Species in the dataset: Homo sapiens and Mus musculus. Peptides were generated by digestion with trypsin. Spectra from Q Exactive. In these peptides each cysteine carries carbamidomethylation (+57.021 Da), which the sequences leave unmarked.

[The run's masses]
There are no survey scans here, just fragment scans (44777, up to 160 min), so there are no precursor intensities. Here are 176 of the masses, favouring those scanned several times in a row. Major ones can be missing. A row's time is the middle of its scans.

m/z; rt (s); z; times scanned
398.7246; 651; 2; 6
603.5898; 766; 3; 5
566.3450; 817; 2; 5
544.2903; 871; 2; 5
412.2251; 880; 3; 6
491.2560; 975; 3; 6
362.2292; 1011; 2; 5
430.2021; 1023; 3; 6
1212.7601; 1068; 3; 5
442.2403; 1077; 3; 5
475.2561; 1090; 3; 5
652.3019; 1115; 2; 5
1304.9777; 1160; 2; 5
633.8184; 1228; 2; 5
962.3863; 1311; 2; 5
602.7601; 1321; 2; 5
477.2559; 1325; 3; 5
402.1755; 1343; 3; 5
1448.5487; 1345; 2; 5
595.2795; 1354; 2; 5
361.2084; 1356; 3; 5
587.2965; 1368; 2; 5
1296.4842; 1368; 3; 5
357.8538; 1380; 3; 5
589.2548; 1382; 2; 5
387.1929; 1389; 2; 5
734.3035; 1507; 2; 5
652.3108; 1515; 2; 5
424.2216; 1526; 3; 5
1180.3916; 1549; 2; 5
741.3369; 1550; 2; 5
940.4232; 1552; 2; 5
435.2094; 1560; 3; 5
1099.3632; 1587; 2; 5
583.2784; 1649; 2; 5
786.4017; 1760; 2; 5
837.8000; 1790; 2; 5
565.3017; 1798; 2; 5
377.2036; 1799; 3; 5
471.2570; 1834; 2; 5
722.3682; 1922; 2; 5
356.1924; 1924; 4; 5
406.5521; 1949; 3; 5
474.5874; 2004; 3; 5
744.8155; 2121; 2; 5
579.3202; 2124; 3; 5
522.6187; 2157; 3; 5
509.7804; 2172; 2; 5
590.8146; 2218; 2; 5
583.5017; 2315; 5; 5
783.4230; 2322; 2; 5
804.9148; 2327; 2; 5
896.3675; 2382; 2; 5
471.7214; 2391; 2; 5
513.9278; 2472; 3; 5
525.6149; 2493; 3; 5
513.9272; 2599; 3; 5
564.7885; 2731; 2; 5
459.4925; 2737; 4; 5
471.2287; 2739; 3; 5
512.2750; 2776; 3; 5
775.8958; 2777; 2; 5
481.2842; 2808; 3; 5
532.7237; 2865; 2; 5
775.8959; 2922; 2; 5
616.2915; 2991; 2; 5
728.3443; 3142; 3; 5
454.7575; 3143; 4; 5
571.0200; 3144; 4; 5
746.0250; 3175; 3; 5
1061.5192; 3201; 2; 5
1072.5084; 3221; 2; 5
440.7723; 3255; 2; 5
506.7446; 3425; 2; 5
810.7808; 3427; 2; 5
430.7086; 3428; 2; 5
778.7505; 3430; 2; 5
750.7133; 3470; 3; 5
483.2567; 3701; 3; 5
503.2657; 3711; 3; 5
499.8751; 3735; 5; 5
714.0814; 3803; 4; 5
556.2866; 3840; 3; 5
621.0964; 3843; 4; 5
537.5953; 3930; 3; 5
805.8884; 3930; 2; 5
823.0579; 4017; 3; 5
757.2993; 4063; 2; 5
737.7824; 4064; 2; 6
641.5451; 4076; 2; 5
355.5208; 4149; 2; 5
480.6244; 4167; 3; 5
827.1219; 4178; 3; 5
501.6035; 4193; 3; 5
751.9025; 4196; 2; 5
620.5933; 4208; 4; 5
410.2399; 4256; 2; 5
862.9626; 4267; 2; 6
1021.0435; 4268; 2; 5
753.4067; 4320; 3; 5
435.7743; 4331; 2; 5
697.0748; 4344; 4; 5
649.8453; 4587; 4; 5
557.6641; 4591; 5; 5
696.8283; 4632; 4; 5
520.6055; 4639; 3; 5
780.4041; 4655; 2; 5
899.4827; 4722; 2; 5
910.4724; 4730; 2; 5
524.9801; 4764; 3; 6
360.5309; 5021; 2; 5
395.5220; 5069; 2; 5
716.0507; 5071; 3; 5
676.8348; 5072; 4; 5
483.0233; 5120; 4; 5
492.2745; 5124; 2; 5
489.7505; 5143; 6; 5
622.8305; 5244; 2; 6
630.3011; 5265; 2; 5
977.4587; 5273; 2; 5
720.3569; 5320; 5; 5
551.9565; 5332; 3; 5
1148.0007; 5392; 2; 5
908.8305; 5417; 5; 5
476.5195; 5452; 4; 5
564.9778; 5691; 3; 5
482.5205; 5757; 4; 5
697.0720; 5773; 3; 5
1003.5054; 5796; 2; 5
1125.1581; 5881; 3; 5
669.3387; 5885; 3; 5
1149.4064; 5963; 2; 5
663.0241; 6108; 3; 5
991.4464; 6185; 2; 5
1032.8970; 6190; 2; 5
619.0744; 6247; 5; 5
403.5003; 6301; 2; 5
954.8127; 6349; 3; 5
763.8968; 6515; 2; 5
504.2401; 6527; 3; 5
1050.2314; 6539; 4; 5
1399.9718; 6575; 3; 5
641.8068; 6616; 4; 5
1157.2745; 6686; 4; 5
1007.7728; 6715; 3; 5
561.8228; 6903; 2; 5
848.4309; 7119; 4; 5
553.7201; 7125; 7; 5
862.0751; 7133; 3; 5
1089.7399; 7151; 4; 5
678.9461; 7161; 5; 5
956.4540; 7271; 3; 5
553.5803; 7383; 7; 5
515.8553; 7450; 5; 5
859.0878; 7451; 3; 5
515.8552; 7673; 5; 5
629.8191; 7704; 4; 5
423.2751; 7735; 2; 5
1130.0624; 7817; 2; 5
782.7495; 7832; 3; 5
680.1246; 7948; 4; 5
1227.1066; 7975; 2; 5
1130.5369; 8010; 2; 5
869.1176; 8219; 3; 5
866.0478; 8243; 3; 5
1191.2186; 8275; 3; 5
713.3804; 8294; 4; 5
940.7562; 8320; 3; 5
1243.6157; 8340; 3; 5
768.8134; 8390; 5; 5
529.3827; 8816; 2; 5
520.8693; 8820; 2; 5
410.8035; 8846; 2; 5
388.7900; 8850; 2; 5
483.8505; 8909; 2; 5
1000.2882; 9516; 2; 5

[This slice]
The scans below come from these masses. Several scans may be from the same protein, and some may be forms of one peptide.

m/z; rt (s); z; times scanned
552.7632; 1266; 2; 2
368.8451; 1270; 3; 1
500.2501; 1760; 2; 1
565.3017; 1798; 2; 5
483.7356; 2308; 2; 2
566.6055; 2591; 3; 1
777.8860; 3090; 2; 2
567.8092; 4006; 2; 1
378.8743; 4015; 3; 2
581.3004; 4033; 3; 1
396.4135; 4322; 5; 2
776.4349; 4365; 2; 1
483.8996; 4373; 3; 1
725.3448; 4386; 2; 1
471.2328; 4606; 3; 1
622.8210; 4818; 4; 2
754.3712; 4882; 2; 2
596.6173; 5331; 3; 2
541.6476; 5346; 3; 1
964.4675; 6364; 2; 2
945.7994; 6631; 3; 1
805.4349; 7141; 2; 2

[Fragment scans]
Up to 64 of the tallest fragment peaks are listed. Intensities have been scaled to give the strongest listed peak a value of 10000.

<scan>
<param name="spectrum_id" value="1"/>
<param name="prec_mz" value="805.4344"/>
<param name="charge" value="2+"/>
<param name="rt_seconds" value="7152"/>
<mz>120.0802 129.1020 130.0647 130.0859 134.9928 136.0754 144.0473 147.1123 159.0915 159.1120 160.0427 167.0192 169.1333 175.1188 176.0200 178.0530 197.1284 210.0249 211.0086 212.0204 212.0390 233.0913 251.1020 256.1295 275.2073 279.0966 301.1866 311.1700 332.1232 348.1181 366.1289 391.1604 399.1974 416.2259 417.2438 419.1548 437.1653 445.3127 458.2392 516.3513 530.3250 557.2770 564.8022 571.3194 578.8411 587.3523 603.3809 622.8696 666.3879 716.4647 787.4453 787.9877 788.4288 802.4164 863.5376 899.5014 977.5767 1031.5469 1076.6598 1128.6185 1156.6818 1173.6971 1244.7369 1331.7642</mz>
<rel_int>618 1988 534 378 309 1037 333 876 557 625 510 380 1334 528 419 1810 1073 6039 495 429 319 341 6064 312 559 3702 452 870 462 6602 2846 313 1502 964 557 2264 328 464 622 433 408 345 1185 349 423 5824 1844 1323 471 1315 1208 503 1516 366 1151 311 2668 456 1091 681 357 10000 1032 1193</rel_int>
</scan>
Likeliest peptide: DYSAPVNFISAGLKK
Probability: 0.99
Not ruled out: none
From: Tuftelin-interacting protein 11 (TFIP11, Q9UBB9, Homo sapiens)
Ions assigned: {"120.0802": "imm F", "129.1020": "y1-H2O", "130.0859": "y1-NH3", "136.0754": "imm Y", "147.1123": "y1", "169.1333": "int(PV-CO)", "197.1284": "int(PV)", "251.1020": "a2", "256.1295": "int(SAP)", "275.2073": "y2", "279.0966": "b2", "311.1700": "int(PVN)", "348.1181": "b3-H2O", "366.1289": "b3", "419.1548": "b4-H2O", "437.1653": "b4", "445.3127": "y4", "458.2392": "int(PVNF)", "516.3513": "y5", "571.3194": "int(PVNFI)", "578.8411": "y11-NH3^2", "587.3523": "y11^2", "603.3809": "y6", "622.8696": "y12^2", "666.3879": "y13^2", "716.4647": "y7", "863.5376": "y8", "977.5767": "y9", "1156.6818": "y11-NH3", "1173.6971": "y11", "1244.7369": "y12", "1331.7642": "y13"}

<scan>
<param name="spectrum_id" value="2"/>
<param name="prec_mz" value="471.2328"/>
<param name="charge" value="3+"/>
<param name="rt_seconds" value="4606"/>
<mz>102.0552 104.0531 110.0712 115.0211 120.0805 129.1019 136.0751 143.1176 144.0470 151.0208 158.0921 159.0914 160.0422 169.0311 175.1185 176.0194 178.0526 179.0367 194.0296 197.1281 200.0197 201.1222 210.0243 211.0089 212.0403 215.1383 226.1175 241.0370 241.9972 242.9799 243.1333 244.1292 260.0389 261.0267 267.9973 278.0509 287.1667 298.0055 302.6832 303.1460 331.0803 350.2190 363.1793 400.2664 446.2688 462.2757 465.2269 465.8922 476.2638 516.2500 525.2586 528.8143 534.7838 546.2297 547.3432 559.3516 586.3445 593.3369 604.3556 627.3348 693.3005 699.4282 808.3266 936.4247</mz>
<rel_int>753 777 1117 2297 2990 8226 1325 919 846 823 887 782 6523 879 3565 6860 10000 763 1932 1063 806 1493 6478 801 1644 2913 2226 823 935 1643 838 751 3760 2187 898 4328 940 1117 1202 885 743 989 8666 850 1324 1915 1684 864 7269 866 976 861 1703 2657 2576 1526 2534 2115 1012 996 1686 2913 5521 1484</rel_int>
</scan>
Likeliest peptide: MREEFDKIGMR
Probability: 0.99
Not ruled out: none
From: Cleavage and polyadenylation specificity factor subunit 5 (NUDT21, O43809, Homo sapiens)
Ions assigned: {"102.0552": "imm E", "104.0531": "imm M", "120.0805": "imm F", "158.0921": "y1-NH3", "175.1185": "y1", "302.6832": "y5^2", "363.1793": "y3", "465.2269": "precursor-H2O^3", "476.2638": "y4", "516.2500": "b8-H2O^2", "525.2586": "b8^2", "546.2297": "b4", "604.3556": "y5", "693.3005": "b5", "808.3266": "b6", "936.4247": "b7"}

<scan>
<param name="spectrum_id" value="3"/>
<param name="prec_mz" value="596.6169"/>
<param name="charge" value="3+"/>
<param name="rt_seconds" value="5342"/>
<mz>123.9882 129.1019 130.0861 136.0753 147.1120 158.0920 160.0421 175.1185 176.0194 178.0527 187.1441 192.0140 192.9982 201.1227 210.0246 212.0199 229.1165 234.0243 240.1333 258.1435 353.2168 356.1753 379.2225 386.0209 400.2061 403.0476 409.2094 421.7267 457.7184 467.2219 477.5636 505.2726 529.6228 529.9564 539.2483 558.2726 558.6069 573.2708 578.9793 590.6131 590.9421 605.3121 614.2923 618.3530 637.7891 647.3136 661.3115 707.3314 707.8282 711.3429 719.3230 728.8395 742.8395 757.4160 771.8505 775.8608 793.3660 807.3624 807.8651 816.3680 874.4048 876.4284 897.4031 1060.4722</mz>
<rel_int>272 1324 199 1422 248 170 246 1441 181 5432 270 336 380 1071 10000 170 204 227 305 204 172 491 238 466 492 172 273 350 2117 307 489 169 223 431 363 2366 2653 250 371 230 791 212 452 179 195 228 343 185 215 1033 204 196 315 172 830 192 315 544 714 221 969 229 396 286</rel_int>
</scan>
Likeliest peptide: DLERERDYPFYER
Probability: 0.99
Not ruled out: none
From: RNA-binding protein 15 (RBM15, Q96T37, Homo sapiens)
Ions assigned: {"136.0753": "imm Y", "158.0920": "y1-NH3", "175.1185": "y1", "201.1227": "a2", "229.1165": "b2", "356.1753": "y5^2", "400.2061": "b6^2", "457.7184": "b7^2", "467.2219": "y3", "477.5636": "y10^3", "539.2483": "b8^2", "558.2726": "y12^3", "558.6069": "y12^3 13C", "573.2708": "y8^2", "590.6131": "precursor-H2O^3", "590.9421": "precursor-NH3^3", "614.2923": "y4", "637.7891": "y9^2", "661.3115": "b10^2", "707.3314": "y10-NH3^2", "707.8282": "y10-NH3^2 13C", "711.3429": "y5", "742.8395": "b11^2", "771.8505": "y11-NH3^2", "807.3624": "b12^2", "807.8651": "b12^2 13C", "874.4048": "y6", "897.4031": "b7-NH3", "1060.4722": "b8-NH3"}

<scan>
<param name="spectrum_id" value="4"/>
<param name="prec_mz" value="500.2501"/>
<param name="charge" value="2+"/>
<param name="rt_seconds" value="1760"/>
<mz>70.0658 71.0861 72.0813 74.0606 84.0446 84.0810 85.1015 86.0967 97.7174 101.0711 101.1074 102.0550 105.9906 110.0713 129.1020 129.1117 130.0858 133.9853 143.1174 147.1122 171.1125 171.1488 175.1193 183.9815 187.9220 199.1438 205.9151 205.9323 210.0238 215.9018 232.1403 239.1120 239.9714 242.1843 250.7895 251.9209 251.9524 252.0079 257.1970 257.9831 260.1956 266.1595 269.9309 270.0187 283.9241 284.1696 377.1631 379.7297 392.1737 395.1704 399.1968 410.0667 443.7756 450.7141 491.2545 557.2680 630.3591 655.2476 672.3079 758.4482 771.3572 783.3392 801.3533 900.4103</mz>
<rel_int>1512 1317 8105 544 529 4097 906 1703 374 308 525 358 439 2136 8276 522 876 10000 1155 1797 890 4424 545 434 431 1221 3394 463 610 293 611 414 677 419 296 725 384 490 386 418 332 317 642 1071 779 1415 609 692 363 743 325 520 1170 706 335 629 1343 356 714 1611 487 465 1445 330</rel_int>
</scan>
Likeliest peptide: VVECIDHK
Probability: 0.99
Not ruled out: none
From: Dual specificity protein kinase CLK1 (CLK1, P49759, Homo sapiens)
Ions assigned: {"72.0813": "imm V", "84.0446": "imm E-H2O", "84.0810": "imm K-NH3", "86.0967": "imm L/I", "101.1074": "imm K", "102.0550": "imm E", "110.0713": "imm H", "129.1020": "y1-H2O", "130.0858": "y1-NH3", "147.1122": "y1", "171.1488": "a2", "199.1438": "b2", "266.1595": "y2-H2O", "284.1696": "y2", "392.1737": "y6-H2O^2", "399.1968": "y3", "450.7141": "y7^2", "672.3079": "y5", "783.3392": "y6-H2O", "801.3533": "y6", "900.4103": "y7"}

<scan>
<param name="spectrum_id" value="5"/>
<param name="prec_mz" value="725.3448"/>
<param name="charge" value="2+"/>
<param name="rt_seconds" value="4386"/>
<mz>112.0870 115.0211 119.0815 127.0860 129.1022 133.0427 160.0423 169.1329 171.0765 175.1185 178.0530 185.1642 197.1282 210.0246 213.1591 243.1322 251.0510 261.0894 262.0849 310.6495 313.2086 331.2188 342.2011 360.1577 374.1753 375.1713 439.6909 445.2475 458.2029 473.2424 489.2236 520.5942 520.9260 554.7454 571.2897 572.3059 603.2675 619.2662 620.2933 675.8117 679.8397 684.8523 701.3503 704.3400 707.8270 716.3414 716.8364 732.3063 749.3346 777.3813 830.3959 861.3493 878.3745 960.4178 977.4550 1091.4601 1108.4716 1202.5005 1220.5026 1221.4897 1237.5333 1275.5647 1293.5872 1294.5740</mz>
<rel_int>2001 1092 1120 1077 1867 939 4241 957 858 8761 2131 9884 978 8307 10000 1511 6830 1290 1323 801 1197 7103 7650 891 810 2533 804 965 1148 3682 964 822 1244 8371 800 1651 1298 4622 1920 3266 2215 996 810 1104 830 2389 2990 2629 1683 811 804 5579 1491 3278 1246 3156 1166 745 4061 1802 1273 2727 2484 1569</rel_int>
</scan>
Likeliest peptide: VLEMVEECERR
Probability: 0.99
Not ruled out: none
From: Tuftelin-interacting protein 11 (TFIP11, Q9UBB9, Homo sapiens)
Ions assigned: {"112.0870": "imm R-NH3", "133.0427": "imm C(cam)", "175.1185": "y1", "185.1642": "a2", "213.1591": "b2", "243.1322": "int(LE)", "261.0894": "int(EM)", "313.2086": "y2-H2O", "331.2188": "y2", "342.2011": "b3", "360.1577": "int(EMV)", "374.1753": "int(LEM)", "375.1713": "y5^2", "439.6909": "y6^2", "445.2475": "a4", "473.2424": "b4", "489.2236": "y7^2", "554.7454": "y8^2", "572.3059": "b5", "603.2675": "y4-NH3", "619.2662": "y9^2", "620.2933": "y4", "675.8117": "y10^2", "701.3503": "b6", "716.3414": "precursor-H2O^2", "716.8364": "precursor-NH3^2", "732.3063": "y5-NH3", "749.3346": "y5", "830.3959": "b7", "861.3493": "y6-NH3", "878.3745": "y6", "960.4178": "y7-NH3", "977.4550": "y7", "1091.4601": "y8-NH3", "1108.4716": "y8", "1220.5026": "y9-NH3", "1237.5333": "y9", "1275.5647": "b10"}

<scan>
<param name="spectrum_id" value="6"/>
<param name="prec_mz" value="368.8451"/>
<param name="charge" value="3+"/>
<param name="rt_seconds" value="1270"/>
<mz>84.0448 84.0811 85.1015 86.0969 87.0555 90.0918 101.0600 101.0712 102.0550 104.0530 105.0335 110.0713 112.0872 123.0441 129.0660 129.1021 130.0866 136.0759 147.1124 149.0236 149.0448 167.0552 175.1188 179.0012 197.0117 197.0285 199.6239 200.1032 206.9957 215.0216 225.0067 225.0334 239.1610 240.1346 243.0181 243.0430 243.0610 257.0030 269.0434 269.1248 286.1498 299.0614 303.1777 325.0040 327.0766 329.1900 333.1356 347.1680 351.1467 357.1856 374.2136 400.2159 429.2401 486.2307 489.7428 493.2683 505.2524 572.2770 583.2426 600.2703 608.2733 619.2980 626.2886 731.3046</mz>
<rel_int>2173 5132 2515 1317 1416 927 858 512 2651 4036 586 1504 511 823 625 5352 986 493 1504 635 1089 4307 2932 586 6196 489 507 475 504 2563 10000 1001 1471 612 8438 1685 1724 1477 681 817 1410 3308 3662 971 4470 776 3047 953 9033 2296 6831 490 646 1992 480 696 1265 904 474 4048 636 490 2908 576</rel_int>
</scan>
Likeliest peptide: REAENMAQR
Probability: 0.99
Not ruled out: none
From: Tuftelin-interacting protein 11 (TFIP11, Q9UBB9, Homo sapiens)
Ions assigned: {"84.0448": "imm E-H2O", "87.0555": "imm N", "101.0712": "imm Q", "102.0550": "imm E", "104.0530": "imm M", "112.0872": "imm R-NH3", "175.1188": "y1", "269.1248": "b2-NH3", "286.1498": "b2", "303.1777": "y2", "329.1900": "a3", "357.1856": "b3", "374.2136": "y3", "486.2307": "b4", "505.2524": "y4", "572.2770": "a5", "583.2426": "b5-NH3", "600.2703": "b5", "619.2980": "y5", "731.3046": "b6"}

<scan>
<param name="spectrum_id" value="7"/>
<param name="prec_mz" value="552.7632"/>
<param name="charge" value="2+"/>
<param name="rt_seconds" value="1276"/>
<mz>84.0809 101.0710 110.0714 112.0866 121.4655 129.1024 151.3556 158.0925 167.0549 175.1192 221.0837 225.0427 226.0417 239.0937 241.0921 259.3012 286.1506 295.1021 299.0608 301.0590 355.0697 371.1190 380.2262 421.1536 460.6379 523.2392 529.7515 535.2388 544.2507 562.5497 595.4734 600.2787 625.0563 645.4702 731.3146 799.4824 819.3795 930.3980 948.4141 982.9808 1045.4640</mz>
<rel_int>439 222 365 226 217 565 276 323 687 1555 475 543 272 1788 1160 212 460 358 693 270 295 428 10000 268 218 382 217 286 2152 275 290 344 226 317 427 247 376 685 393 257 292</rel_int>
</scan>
The same neutral mass as scan 6, in a different charge state and at about the same time. Shared peaks include that scan's b2, b5, b6 and y1.
Likeliest peptide: REAENMAQR
Probability: 0.98
Not ruled out: none
From: Tuftelin-interacting protein 11 (TFIP11, Q9UBB9, Homo sapiens)
Ions assigned: {"101.0710": "imm Q", "112.0866": "imm R-NH3", "158.0925": "y1-NH3", "175.1192": "y1", "286.1506": "b2", "544.2507": "precursor-NH3^2", "600.2787": "b5", "731.3146": "b6", "819.3795": "y7", "930.3980": "b8", "948.4141": "y8"}

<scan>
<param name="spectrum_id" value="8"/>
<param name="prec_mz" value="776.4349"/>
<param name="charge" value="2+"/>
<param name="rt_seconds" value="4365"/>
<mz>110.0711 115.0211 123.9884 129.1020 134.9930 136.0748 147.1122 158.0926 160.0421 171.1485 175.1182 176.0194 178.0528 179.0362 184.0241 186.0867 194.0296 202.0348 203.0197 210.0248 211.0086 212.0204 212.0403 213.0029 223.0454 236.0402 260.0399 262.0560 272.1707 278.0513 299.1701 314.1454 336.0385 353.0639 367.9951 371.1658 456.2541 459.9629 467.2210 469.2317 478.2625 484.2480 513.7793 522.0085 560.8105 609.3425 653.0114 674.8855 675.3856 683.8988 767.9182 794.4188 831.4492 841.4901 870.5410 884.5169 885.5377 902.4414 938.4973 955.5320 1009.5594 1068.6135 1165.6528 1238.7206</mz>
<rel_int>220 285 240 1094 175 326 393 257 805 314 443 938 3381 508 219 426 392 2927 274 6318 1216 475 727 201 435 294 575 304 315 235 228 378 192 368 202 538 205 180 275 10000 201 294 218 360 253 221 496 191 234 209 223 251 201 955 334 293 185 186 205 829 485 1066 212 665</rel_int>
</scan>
Likeliest peptide: NAQGIINPIEAKQR
Probability: 0.99
Not ruled out: none
From: Tuftelin-interacting protein 11 (TFIP11, Q9UBB9, Homo sapiens)
Ions assigned: {"158.0926": "a2", "175.1182": "y1", "186.0867": "b2", "314.1454": "b3", "371.1658": "b4", "456.2541": "a5", "467.2210": "b5-NH3", "478.2625": "y8^2", "484.2480": "b5", "674.8855": "y12-H2O^2", "675.3856": "y12-NH3^2", "683.8988": "y12^2", "767.9182": "precursor-NH3^2", "841.4901": "y7", "938.4973": "y8-NH3", "955.5320": "y8", "1068.6135": "y9", "1238.7206": "y11"}

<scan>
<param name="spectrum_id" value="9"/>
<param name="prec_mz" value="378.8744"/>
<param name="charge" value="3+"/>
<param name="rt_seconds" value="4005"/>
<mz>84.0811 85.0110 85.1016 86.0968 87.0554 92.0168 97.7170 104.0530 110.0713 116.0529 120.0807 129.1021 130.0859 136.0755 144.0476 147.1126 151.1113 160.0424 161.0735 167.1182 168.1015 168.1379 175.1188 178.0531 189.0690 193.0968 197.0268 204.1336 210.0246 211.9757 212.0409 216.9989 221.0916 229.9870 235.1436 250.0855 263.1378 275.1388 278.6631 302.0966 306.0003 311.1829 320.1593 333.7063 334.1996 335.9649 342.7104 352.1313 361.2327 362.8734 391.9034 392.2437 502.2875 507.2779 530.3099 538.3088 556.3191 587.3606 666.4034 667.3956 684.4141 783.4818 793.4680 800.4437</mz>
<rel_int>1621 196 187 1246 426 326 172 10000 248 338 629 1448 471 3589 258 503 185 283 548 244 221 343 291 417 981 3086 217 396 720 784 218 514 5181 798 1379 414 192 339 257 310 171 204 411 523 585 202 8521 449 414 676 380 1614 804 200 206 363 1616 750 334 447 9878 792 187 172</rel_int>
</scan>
Likeliest peptide: MGYVPGRGLGK
Probability: 0.99
Not ruled out: none
From: Tuftelin-interacting protein 11 (TFIP11, Q9UBB9, Homo sapiens)
Ions assigned: {"84.0811": "imm K-NH3", "86.0968": "imm L/I", "104.0530": "imm M", "129.1021": "y1-H2O", "130.0859": "y1-NH3", "136.0755": "imm Y", "147.1126": "y1", "161.0735": "a2", "189.0690": "b2", "193.0968": "int(GY-CO)", "204.1336": "y2", "221.0916": "int(GY)", "235.1436": "int(YV-CO)", "263.1378": "int(YV)", "311.1829": "int(PGR)", "320.1593": "int(GYV)", "334.1996": "y7-NH3^2", "342.7104": "y7^2", "352.1313": "b3", "392.2437": "y8^2", "502.2875": "y10^2", "538.3088": "int(PGRGLG)", "587.3606": "y6", "684.4141": "y7", "783.4818": "y8"}

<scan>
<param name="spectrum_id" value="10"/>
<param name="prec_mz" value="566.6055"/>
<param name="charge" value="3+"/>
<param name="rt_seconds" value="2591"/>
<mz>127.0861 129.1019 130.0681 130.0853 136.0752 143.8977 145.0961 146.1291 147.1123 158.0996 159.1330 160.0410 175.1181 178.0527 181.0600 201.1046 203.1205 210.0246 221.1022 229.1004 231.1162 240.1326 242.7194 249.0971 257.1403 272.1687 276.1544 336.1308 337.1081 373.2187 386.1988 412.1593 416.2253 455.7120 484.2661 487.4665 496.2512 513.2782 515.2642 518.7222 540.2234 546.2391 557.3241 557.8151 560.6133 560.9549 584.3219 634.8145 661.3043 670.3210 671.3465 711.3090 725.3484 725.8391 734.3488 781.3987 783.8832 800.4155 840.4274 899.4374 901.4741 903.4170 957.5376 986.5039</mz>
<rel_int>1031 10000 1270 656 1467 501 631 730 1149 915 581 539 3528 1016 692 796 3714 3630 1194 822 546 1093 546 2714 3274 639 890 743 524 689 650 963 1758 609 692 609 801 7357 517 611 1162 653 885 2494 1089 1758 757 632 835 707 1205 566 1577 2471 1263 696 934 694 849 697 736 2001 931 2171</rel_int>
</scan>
Likeliest peptide: [Gln->pyro-Glu]-QHYQKETESAPGSPR
Probability: 0.90
Not ruled out: none
From: La-related protein 1 (LARP1, Q6PKG0, Homo sapiens)
Ions assigned: {"136.0752": "imm Y", "175.1181": "y1", "221.1022": "a2", "249.0971": "b2", "257.1403": "y5^2", "272.1687": "y2", "386.1988": "int(QKE)", "412.1593": "b3", "416.2253": "y4", "496.2512": "y5-NH3", "513.2782": "y5", "540.2234": "b4", "584.3219": "y6", "634.8145": "y12-H2O^2", "661.3043": "b12-H2O^2", "671.3465": "y7", "725.3484": "y13^2"}

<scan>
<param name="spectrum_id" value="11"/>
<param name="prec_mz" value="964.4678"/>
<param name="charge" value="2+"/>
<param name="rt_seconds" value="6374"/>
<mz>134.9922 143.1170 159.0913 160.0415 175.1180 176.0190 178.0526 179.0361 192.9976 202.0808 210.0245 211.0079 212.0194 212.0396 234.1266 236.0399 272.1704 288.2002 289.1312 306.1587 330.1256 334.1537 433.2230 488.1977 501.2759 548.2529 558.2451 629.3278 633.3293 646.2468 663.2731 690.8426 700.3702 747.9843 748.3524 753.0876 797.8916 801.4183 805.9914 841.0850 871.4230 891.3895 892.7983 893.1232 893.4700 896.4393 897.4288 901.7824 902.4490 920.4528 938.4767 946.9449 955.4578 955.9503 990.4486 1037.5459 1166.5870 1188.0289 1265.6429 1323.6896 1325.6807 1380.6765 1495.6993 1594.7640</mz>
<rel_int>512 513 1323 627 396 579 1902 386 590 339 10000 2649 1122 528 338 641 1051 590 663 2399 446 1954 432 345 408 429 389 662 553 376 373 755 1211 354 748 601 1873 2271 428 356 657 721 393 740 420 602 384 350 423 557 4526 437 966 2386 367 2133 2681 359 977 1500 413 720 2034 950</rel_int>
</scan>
Likeliest peptide: no peptide assigned

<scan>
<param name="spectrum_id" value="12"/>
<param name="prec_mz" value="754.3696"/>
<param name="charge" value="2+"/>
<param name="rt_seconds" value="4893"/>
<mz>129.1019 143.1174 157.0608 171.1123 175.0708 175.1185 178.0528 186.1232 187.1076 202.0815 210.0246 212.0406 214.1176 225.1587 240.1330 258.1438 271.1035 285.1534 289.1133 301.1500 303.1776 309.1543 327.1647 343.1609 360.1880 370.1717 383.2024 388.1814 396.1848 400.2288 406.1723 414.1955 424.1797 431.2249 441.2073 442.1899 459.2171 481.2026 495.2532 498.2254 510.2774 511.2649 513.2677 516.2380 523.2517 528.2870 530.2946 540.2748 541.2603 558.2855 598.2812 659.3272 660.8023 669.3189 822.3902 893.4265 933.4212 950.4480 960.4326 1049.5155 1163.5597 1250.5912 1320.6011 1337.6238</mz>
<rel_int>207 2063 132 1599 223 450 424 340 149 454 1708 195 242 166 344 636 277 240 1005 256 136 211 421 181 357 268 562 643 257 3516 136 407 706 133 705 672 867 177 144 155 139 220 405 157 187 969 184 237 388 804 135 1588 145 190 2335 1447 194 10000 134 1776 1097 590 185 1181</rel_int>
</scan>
Likeliest peptide: AVSSNVGAYMQPGAR
Probability: 0.99
Not ruled out: none
From: Tuftelin-interacting protein 11 (TFIP11, Q9UBB9, Homo sapiens)
Ions assigned: {"143.1174": "a2", "157.0608": "int(SS-H2O)", "171.1123": "b2", "175.0708": "int(SS)", "175.1185": "y1", "186.1232": "int(NV-CO)", "187.1076": "int(VS)", "202.0815": "int(SN)", "214.1176": "int(NV)", "240.1330": "b3-H2O", "258.1438": "b3", "271.1035": "int(SSN-H2O)", "289.1133": "int(SSN)", "301.1500": "int(SNV)", "303.1776": "y3", "327.1647": "b4-H2O", "383.2024": "y4-NH3", "388.1814": "int(VSSN)", "400.2288": "y4", "431.2249": "a5", "441.2073": "b5-H2O", "442.1899": "b5-NH3", "459.2171": "b5", "511.2649": "y5-NH3", "528.2870": "y5", "530.2946": "a6", "540.2748": "b6-H2O", "541.2603": "b6-NH3", "558.2855": "b6", "598.2812": "b7-NH3", "659.3272": "y6", "660.8023": "y13-NH3^2", "669.3189": "y13^2", "822.3902": "y7", "893.4265": "y8", "933.4212": "y9-NH3", "950.4480": "y9", "1049.5155": "y10", "1163.5597": "y11", "1250.5912": "y12", "1320.6011": "y13-NH3", "1337.6238": "y13"}

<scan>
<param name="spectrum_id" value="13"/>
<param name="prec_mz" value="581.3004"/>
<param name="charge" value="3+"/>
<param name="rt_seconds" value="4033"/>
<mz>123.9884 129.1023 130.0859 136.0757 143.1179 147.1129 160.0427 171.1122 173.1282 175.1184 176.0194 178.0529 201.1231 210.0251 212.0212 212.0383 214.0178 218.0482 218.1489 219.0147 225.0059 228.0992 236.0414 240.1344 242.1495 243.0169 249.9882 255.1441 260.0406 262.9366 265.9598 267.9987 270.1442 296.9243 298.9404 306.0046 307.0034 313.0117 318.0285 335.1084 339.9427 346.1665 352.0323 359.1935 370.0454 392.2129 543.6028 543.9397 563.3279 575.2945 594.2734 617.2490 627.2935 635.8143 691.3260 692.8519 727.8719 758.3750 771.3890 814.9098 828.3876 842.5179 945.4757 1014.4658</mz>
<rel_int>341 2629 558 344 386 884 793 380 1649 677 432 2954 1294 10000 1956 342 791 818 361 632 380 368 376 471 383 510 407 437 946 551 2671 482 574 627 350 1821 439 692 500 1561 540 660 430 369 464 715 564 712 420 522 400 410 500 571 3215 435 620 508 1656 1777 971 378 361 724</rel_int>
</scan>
Likeliest peptide: LSSALQKWHPSDSSAK
Probability: 0.99
Not ruled out: none
From: Tuftelin-interacting protein 11 (TFIP11, Q9UBB9, Homo sapiens)
Ions assigned: {"129.1023": "y1-H2O", "130.0859": "y1-NH3", "147.1129": "y1", "173.1282": "a2", "201.1231": "b2", "218.1489": "y2", "270.1442": "b3-H2O", "346.1665": "y7^2", "359.1935": "b4", "392.2129": "y4", "543.6028": "y15^3", "543.9397": "y15^3 13C", "575.2945": "precursor-H2O^3", "594.2734": "y6", "627.2935": "y11-NH3^2", "635.8143": "y11^2", "691.3260": "y7", "727.8719": "y13^2", "771.3890": "y14^2", "814.9098": "y15^2", "828.3876": "y8", "1014.4658": "y9"}

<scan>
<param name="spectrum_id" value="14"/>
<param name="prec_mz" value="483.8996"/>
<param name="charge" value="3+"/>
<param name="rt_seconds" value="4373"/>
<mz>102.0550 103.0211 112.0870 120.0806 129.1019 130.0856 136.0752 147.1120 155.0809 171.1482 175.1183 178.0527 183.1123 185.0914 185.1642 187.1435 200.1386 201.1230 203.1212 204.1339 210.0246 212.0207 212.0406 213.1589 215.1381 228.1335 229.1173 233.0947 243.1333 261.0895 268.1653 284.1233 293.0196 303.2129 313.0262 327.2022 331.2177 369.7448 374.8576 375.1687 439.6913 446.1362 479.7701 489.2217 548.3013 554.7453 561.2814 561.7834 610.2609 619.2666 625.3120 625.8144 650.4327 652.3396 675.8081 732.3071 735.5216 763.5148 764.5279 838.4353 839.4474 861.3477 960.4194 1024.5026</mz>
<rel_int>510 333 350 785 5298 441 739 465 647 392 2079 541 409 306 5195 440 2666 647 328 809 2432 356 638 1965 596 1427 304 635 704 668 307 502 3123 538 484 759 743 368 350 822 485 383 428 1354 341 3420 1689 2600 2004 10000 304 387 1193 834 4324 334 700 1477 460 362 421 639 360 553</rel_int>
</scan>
Same neutral mass as scan 5, at another charge and at about the same time. Recurring here: scan 5's y1, y2, y5^2, y6^2, y7^2, y8^2, y9^2 and y10^2.
Likeliest peptide: VLEMVEECERR
Probability: 0.99
Not ruled out: none
From: Tuftelin-interacting protein 11 (TFIP11, Q9UBB9, Homo sapiens)
Ions assigned: {"102.0550": "imm E", "112.0870": "imm R-NH3", "175.1183": "y1", "185.1642": "a2", "201.1230": "int(VE-CO)", "213.1589": "b2", "215.1381": "int(LE-CO)", "229.1173": "int(VE)", "233.0947": "int(EM-CO)", "243.1333": "int(LE)", "261.0895": "int(EM)", "331.2177": "y2", "375.1687": "y5^2", "439.6913": "y6^2", "489.2217": "y7^2", "554.7453": "y8^2", "610.2609": "y9-H2O^2", "619.2666": "y9^2", "675.8081": "y10^2", "732.3071": "y5-NH3", "861.3477": "y6-NH3", "960.4194": "y7-NH3"}

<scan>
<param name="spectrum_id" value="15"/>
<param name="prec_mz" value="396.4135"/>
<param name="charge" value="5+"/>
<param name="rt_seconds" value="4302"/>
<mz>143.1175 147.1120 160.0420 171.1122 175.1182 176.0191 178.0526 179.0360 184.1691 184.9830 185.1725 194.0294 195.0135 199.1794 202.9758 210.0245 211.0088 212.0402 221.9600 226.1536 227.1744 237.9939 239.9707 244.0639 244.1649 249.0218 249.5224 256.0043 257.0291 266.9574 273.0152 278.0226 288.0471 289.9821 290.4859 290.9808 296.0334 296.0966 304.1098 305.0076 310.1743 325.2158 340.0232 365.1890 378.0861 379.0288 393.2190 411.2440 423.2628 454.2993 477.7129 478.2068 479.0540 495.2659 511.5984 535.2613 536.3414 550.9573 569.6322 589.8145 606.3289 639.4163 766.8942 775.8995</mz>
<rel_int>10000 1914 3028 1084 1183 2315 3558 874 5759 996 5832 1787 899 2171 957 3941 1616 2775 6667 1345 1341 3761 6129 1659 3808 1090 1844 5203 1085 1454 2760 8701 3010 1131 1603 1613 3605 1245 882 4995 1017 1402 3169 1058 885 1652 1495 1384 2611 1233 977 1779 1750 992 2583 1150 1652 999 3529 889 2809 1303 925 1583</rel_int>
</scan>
Likeliest peptide: GITGVEDKESWHGKPLPK
Probability: 0.90
Not ruled out: none
From: Transketolase (TKT, P29401, Homo sapiens)
Ions assigned: {"143.1175": "a2", "147.1120": "y1", "171.1122": "b2", "226.1536": "y2-H2O", "244.1649": "y2", "454.2993": "y4", "495.2659": "precursor^4", "569.6322": "y15^3", "589.8145": "y10^2", "639.4163": "y6", "766.8942": "y13-H2O^2", "775.8995": "y13^2"}

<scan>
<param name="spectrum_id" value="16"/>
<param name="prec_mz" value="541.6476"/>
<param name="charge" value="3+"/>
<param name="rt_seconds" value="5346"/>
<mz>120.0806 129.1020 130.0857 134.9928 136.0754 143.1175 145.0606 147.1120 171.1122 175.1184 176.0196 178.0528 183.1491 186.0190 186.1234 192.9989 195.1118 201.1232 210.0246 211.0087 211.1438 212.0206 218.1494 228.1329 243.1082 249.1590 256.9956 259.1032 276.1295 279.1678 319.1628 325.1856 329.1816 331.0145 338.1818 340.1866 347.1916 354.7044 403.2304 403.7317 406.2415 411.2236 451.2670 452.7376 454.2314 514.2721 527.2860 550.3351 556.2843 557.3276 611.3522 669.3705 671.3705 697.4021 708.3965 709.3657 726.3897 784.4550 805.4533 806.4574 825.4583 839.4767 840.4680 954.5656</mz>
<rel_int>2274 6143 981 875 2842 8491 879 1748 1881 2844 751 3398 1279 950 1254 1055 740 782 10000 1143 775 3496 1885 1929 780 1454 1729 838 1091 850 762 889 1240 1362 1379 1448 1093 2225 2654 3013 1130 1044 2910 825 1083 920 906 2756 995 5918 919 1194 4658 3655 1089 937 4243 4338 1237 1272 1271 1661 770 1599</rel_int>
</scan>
Likeliest peptide: GLGKNAQGIINPIEAK
Probability: 0.99
Not ruled out: none
From: Tuftelin-interacting protein 11 (TFIP11, Q9UBB9, Homo sapiens)
Ions assigned: {"129.1020": "y1-H2O", "130.0857": "y1-NH3", "143.1175": "a2", "147.1120": "y1", "171.1122": "b2", "201.1232": "y2-NH3", "218.1494": "y2", "228.1329": "b3", "279.1678": "y5^2", "325.1856": "int(INP)", "329.1816": "y3-H2O", "340.1866": "int(PIE)", "347.1916": "y3", "411.2236": "int(PIEA)", "454.2314": "int(NPIE)", "557.3276": "y5", "669.3705": "b7", "671.3705": "y6", "709.3657": "b8-NH3", "726.3897": "b8", "784.4550": "y7", "839.4767": "b9", "954.5656": "y9"}

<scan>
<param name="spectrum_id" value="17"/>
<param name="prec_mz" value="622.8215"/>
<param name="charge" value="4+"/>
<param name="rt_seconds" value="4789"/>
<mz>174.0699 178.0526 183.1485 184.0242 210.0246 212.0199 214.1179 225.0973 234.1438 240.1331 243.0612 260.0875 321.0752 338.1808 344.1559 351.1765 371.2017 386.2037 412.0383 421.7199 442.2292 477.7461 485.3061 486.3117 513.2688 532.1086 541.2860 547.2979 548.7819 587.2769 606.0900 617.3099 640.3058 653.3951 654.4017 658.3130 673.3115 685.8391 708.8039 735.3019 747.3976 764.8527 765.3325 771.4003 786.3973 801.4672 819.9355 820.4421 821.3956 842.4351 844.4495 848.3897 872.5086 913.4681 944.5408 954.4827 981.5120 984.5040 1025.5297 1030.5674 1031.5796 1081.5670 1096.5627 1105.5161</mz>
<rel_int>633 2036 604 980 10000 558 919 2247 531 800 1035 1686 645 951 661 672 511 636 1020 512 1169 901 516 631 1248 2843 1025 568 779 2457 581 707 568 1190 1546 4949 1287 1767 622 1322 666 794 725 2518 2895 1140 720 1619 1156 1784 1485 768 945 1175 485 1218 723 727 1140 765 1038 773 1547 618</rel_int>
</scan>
Likeliest peptide: HNVPDDGLPLQSQQLPQSGKEAK isolated at M+2
Probability: 0.50
Not ruled out: none
From: Tuftelin-interacting protein 11 (TFIP11, Q9UBB9, Homo sapiens), if the peptide is right
Ions assigned: {"351.1765": "b3", "735.3019": "b7", "747.3976": "y7", "819.9355": "y15^2", "820.4421": "y15^2 13C", "844.4495": "y8", "848.3897": "b8"}

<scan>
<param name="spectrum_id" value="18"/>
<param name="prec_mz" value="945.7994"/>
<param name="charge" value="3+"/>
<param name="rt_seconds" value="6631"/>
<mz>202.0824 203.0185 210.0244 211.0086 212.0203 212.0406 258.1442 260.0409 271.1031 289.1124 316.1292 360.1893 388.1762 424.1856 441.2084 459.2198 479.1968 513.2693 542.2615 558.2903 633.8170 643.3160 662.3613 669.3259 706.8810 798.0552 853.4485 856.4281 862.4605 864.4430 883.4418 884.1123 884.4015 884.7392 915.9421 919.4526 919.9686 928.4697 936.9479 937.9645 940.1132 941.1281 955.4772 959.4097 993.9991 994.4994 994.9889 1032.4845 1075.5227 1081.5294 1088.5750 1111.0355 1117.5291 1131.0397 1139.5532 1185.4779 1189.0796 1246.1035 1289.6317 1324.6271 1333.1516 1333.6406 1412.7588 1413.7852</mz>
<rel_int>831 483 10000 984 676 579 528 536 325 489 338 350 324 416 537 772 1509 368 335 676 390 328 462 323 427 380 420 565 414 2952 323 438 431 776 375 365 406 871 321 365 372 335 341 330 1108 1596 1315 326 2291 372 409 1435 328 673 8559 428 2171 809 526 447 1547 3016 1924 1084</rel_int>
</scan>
Against scan 12, the neutral mass is about 1327.65 Da heavier. Shared peaks include that scan's b3, b5 and b6. Shifted by that mass, divided by the ion's charge: scan 12's y13^2 to 1333.1516 (y24^2 here).
Likeliest peptide: AVSSNVGAYMQPGARENIAYLTHTER
Probability: 0.99
Not ruled out: none
From: Tuftelin-interacting protein 11 (TFIP11, Q9UBB9, Homo sapiens)
Ions assigned: {"202.0824": "int(SN)", "258.1442": "b3", "271.1031": "int(SSN-H2O)", "289.1124": "int(SSN)", "388.1762": "y3-NH3", "441.2084": "b5-H2O", "459.2198": "b5", "542.2615": "y4", "558.2903": "b6", "643.3160": "y5", "669.3259": "b8-NH3", "864.4430": "y15^2", "919.4526": "y7", "919.9686": "y16-NH3^2", "928.4697": "y16^2", "940.1132": "precursor-NH3^3", "993.9991": "y17^2", "994.4994": "y17^2 13C", "1075.5227": "y18^2", "1111.0355": "y19^2", "1131.0397": "y20-NH3^2", "1139.5532": "y20^2", "1189.0796": "y21^2", "1246.1035": "y22^2", "1289.6317": "y23^2", "1324.6271": "y24-NH3^2", "1333.1516": "y24^2", "1333.6406": "b14"}

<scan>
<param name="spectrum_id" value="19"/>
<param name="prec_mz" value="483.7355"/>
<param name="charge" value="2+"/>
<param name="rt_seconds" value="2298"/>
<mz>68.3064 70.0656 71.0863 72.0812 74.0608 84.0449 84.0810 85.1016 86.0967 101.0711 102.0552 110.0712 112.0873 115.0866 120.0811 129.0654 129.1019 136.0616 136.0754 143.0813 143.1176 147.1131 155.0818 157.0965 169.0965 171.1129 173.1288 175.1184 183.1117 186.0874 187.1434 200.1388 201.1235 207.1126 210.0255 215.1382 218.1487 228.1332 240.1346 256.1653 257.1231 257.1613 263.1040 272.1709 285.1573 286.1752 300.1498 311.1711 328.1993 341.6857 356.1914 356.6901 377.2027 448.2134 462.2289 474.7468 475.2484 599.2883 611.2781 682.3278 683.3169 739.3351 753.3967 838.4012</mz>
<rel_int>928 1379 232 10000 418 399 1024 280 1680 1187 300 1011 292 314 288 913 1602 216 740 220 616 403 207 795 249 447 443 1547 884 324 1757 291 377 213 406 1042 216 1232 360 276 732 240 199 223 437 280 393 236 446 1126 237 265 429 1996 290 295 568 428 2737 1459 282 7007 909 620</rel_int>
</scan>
Likeliest peptide: GAVGAYGSER
Probability: 0.99
Not ruled out: none
From: Tuftelin-interacting protein 11 (TFIP11, Q9UBB9, Homo sapiens)
Ions assigned: {"72.0812": "imm V", "84.0449": "imm E-H2O", "101.0711": "a2", "102.0552": "imm E", "112.0873": "imm R-NH3", "129.0654": "b2", "129.1019": "int(VG-CO)", "136.0754": "imm Y", "143.1176": "int(AV-CO)", "157.0965": "int(VG)", "171.1129": "int(AV)", "175.1184": "y1", "200.1388": "a3", "228.1332": "b3", "257.1613": "a4", "285.1573": "b4", "328.1993": "a5", "356.1914": "b5", "448.2134": "y4", "611.2781": "y5", "739.3351": "y7", "838.4012": "y8"}

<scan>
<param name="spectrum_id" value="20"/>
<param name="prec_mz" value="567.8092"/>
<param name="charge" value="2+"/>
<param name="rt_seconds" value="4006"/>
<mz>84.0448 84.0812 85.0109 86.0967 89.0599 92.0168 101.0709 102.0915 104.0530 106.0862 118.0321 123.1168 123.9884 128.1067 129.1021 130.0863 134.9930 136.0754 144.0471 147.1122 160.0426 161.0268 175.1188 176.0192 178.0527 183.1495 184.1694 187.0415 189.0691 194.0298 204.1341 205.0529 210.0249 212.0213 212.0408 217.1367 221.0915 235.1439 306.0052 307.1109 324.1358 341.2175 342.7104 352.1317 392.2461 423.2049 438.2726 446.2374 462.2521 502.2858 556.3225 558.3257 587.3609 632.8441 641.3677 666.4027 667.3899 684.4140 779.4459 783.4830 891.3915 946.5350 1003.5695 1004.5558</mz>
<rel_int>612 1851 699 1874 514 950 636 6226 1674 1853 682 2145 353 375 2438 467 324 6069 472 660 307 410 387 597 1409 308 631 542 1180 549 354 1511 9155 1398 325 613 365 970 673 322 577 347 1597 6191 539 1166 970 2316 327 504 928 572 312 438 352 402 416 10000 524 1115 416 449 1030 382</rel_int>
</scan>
The same neutral mass as scan 9, in a different charge state and at about the same time. Recurring here: that scan's y1, y2, y6, y7, y7^2, y8, y8^2 and y10^2.
Likeliest peptide: MGYVPGRGLGK
Probability: 0.99
Not ruled out: none
From: Tuftelin-interacting protein 11 (TFIP11, Q9UBB9, Homo sapiens)
Ions assigned: {"84.0812": "imm K-NH3", "86.0967": "imm L/I", "104.0530": "imm M", "129.1021": "y1-H2O", "130.0863": "y1-NH3", "136.0754": "imm Y", "147.1122": "y1", "189.0691": "b2", "204.1341": "y2", "221.0915": "int(GY)", "324.1358": "a3", "342.7104": "y7^2", "352.1317": "b3", "392.2461": "y8^2", "502.2858": "y10^2", "587.3609": "y6", "667.3899": "y7-NH3", "684.4140": "y7", "783.4830": "y8", "1003.5695": "y10"}

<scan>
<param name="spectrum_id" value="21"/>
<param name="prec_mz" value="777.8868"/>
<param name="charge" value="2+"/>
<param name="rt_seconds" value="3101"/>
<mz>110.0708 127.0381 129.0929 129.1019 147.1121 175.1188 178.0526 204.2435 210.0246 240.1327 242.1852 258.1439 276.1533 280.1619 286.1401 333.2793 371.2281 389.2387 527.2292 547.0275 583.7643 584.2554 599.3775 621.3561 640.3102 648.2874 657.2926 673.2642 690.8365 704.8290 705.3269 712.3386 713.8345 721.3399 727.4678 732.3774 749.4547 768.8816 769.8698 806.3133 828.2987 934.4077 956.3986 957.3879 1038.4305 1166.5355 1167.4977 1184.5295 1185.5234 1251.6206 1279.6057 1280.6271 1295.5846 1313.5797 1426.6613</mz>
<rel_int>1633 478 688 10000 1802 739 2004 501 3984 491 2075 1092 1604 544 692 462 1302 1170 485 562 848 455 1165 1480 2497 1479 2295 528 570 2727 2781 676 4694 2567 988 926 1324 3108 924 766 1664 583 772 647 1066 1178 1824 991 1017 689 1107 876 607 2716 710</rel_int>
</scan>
Likeliest peptide: KLYQMNDLCIEK
Probability: 0.90
Not ruled out: none
From: Cilia- and flagella-associated protein 44 (CFAP44, Q96MT7, Homo sapiens)
Ions assigned: {"129.1019": "y1-H2O", "147.1121": "y1", "242.1852": "b2", "258.1439": "y2-H2O", "276.1533": "y2", "371.2281": "y3-H2O", "389.2387": "y3", "583.7643": "b9^2", "640.3102": "b10^2", "648.2874": "y10-H2O^2", "657.2926": "y10^2", "704.8290": "b11^2", "705.3269": "y11-NH3^2", "713.8345": "y11^2", "768.8816": "precursor-H2O^2", "1166.5355": "b9", "1251.6206": "a10", "1279.6057": "b10", "1313.5797": "y10", "1426.6613": "y11"}

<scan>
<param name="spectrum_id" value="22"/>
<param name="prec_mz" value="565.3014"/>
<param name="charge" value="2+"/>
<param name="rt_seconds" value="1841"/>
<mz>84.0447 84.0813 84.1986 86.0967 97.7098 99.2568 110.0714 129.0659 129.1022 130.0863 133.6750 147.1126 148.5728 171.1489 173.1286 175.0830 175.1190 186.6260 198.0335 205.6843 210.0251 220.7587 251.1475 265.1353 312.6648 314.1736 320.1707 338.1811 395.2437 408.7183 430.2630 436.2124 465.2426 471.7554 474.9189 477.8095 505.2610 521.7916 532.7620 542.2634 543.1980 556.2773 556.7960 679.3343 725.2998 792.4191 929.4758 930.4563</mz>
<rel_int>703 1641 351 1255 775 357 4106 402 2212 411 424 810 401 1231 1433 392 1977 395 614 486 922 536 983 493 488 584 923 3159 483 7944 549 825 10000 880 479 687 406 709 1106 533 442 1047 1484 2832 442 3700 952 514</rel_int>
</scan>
Likeliest peptide: SLHLDKSSSR
Probability: 0.99
Not ruled out: none
From: RNA-binding protein 15 (RBM15, Q96T37, Homo sapiens)
Ions assigned: {"84.0813": "imm K-NH3", "86.0967": "imm L/I", "110.0714": "imm H", "173.1286": "a2", "175.1190": "y1", "251.1475": "int(LH)", "320.1707": "b3-H2O", "338.1811": "b3", "436.2124": "y4", "465.2426": "y8^2", "679.3343": "y6", "792.4191": "y7", "929.4758": "y8"}

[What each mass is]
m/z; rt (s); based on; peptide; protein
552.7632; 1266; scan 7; REAENMAQR; TFIP11
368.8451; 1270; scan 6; REAENMAQR; TFIP11
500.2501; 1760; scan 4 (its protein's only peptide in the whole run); VVECIDHK; CLK1 (rests on one peptide)
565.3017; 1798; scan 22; SLHLDKSSSR; RBM15
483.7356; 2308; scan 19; GAVGAYGSER; TFIP11
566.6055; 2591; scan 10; [Gln->pyro-Glu]-QHYQKETESAPGSPR; LARP1
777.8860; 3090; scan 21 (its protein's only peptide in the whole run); KLYQMNDLCIEK; CFAP44 (rests on one peptide)
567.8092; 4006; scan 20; MGYVPGRGLGK; TFIP11
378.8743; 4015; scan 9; MGYVPGRGLGK; TFIP11
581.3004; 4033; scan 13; LSSALQKWHPSDSSAK; TFIP11
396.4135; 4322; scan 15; GITGVEDKESWHGKPLPK; TKT
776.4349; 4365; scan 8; NAQGIINPIEAKQR; TFIP11
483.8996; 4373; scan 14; VLEMVEECERR; TFIP11
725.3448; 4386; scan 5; VLEMVEECERR; TFIP11
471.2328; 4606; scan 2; MREEFDKIGMR; NUDT21
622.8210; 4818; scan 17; HNVPDDGLPLQSQQLPQSGKEAK isolated at M+2 (only a guess); TFIP11, if the peptide is right
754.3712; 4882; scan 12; AVSSNVGAYMQPGAR; TFIP11
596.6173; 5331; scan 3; DLERERDYPFYER; RBM15
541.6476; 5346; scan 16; GLGKNAQGIINPIEAK; TFIP11
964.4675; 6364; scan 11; not assigned; -
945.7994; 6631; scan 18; AVSSNVGAYMQPGARENIAYLTHTER; TFIP11
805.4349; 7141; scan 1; DYSAPVNFISAGLKK; TFIP11

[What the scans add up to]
- Scans 1, 5, 6, 7, 8, 9, 12, 13, 14, 16, 18, 19 and 20: 10 peptides of Tuftelin-interacting protein 11 (TFIP11, Q9UBB9, Homo sapiens). These scans cover residues 73-87, 160-184, 188-197, 376-386, 574-589, 714-739 and 752-760 of its 837 residues. Scan 17 may belong here too.
- Scans 3 and 22: 2 peptides of RNA-binding protein 15 (RBM15, Q96T37, Homo sapiens). These scans cover residues 97-106 and 326-338 of its 977 residues.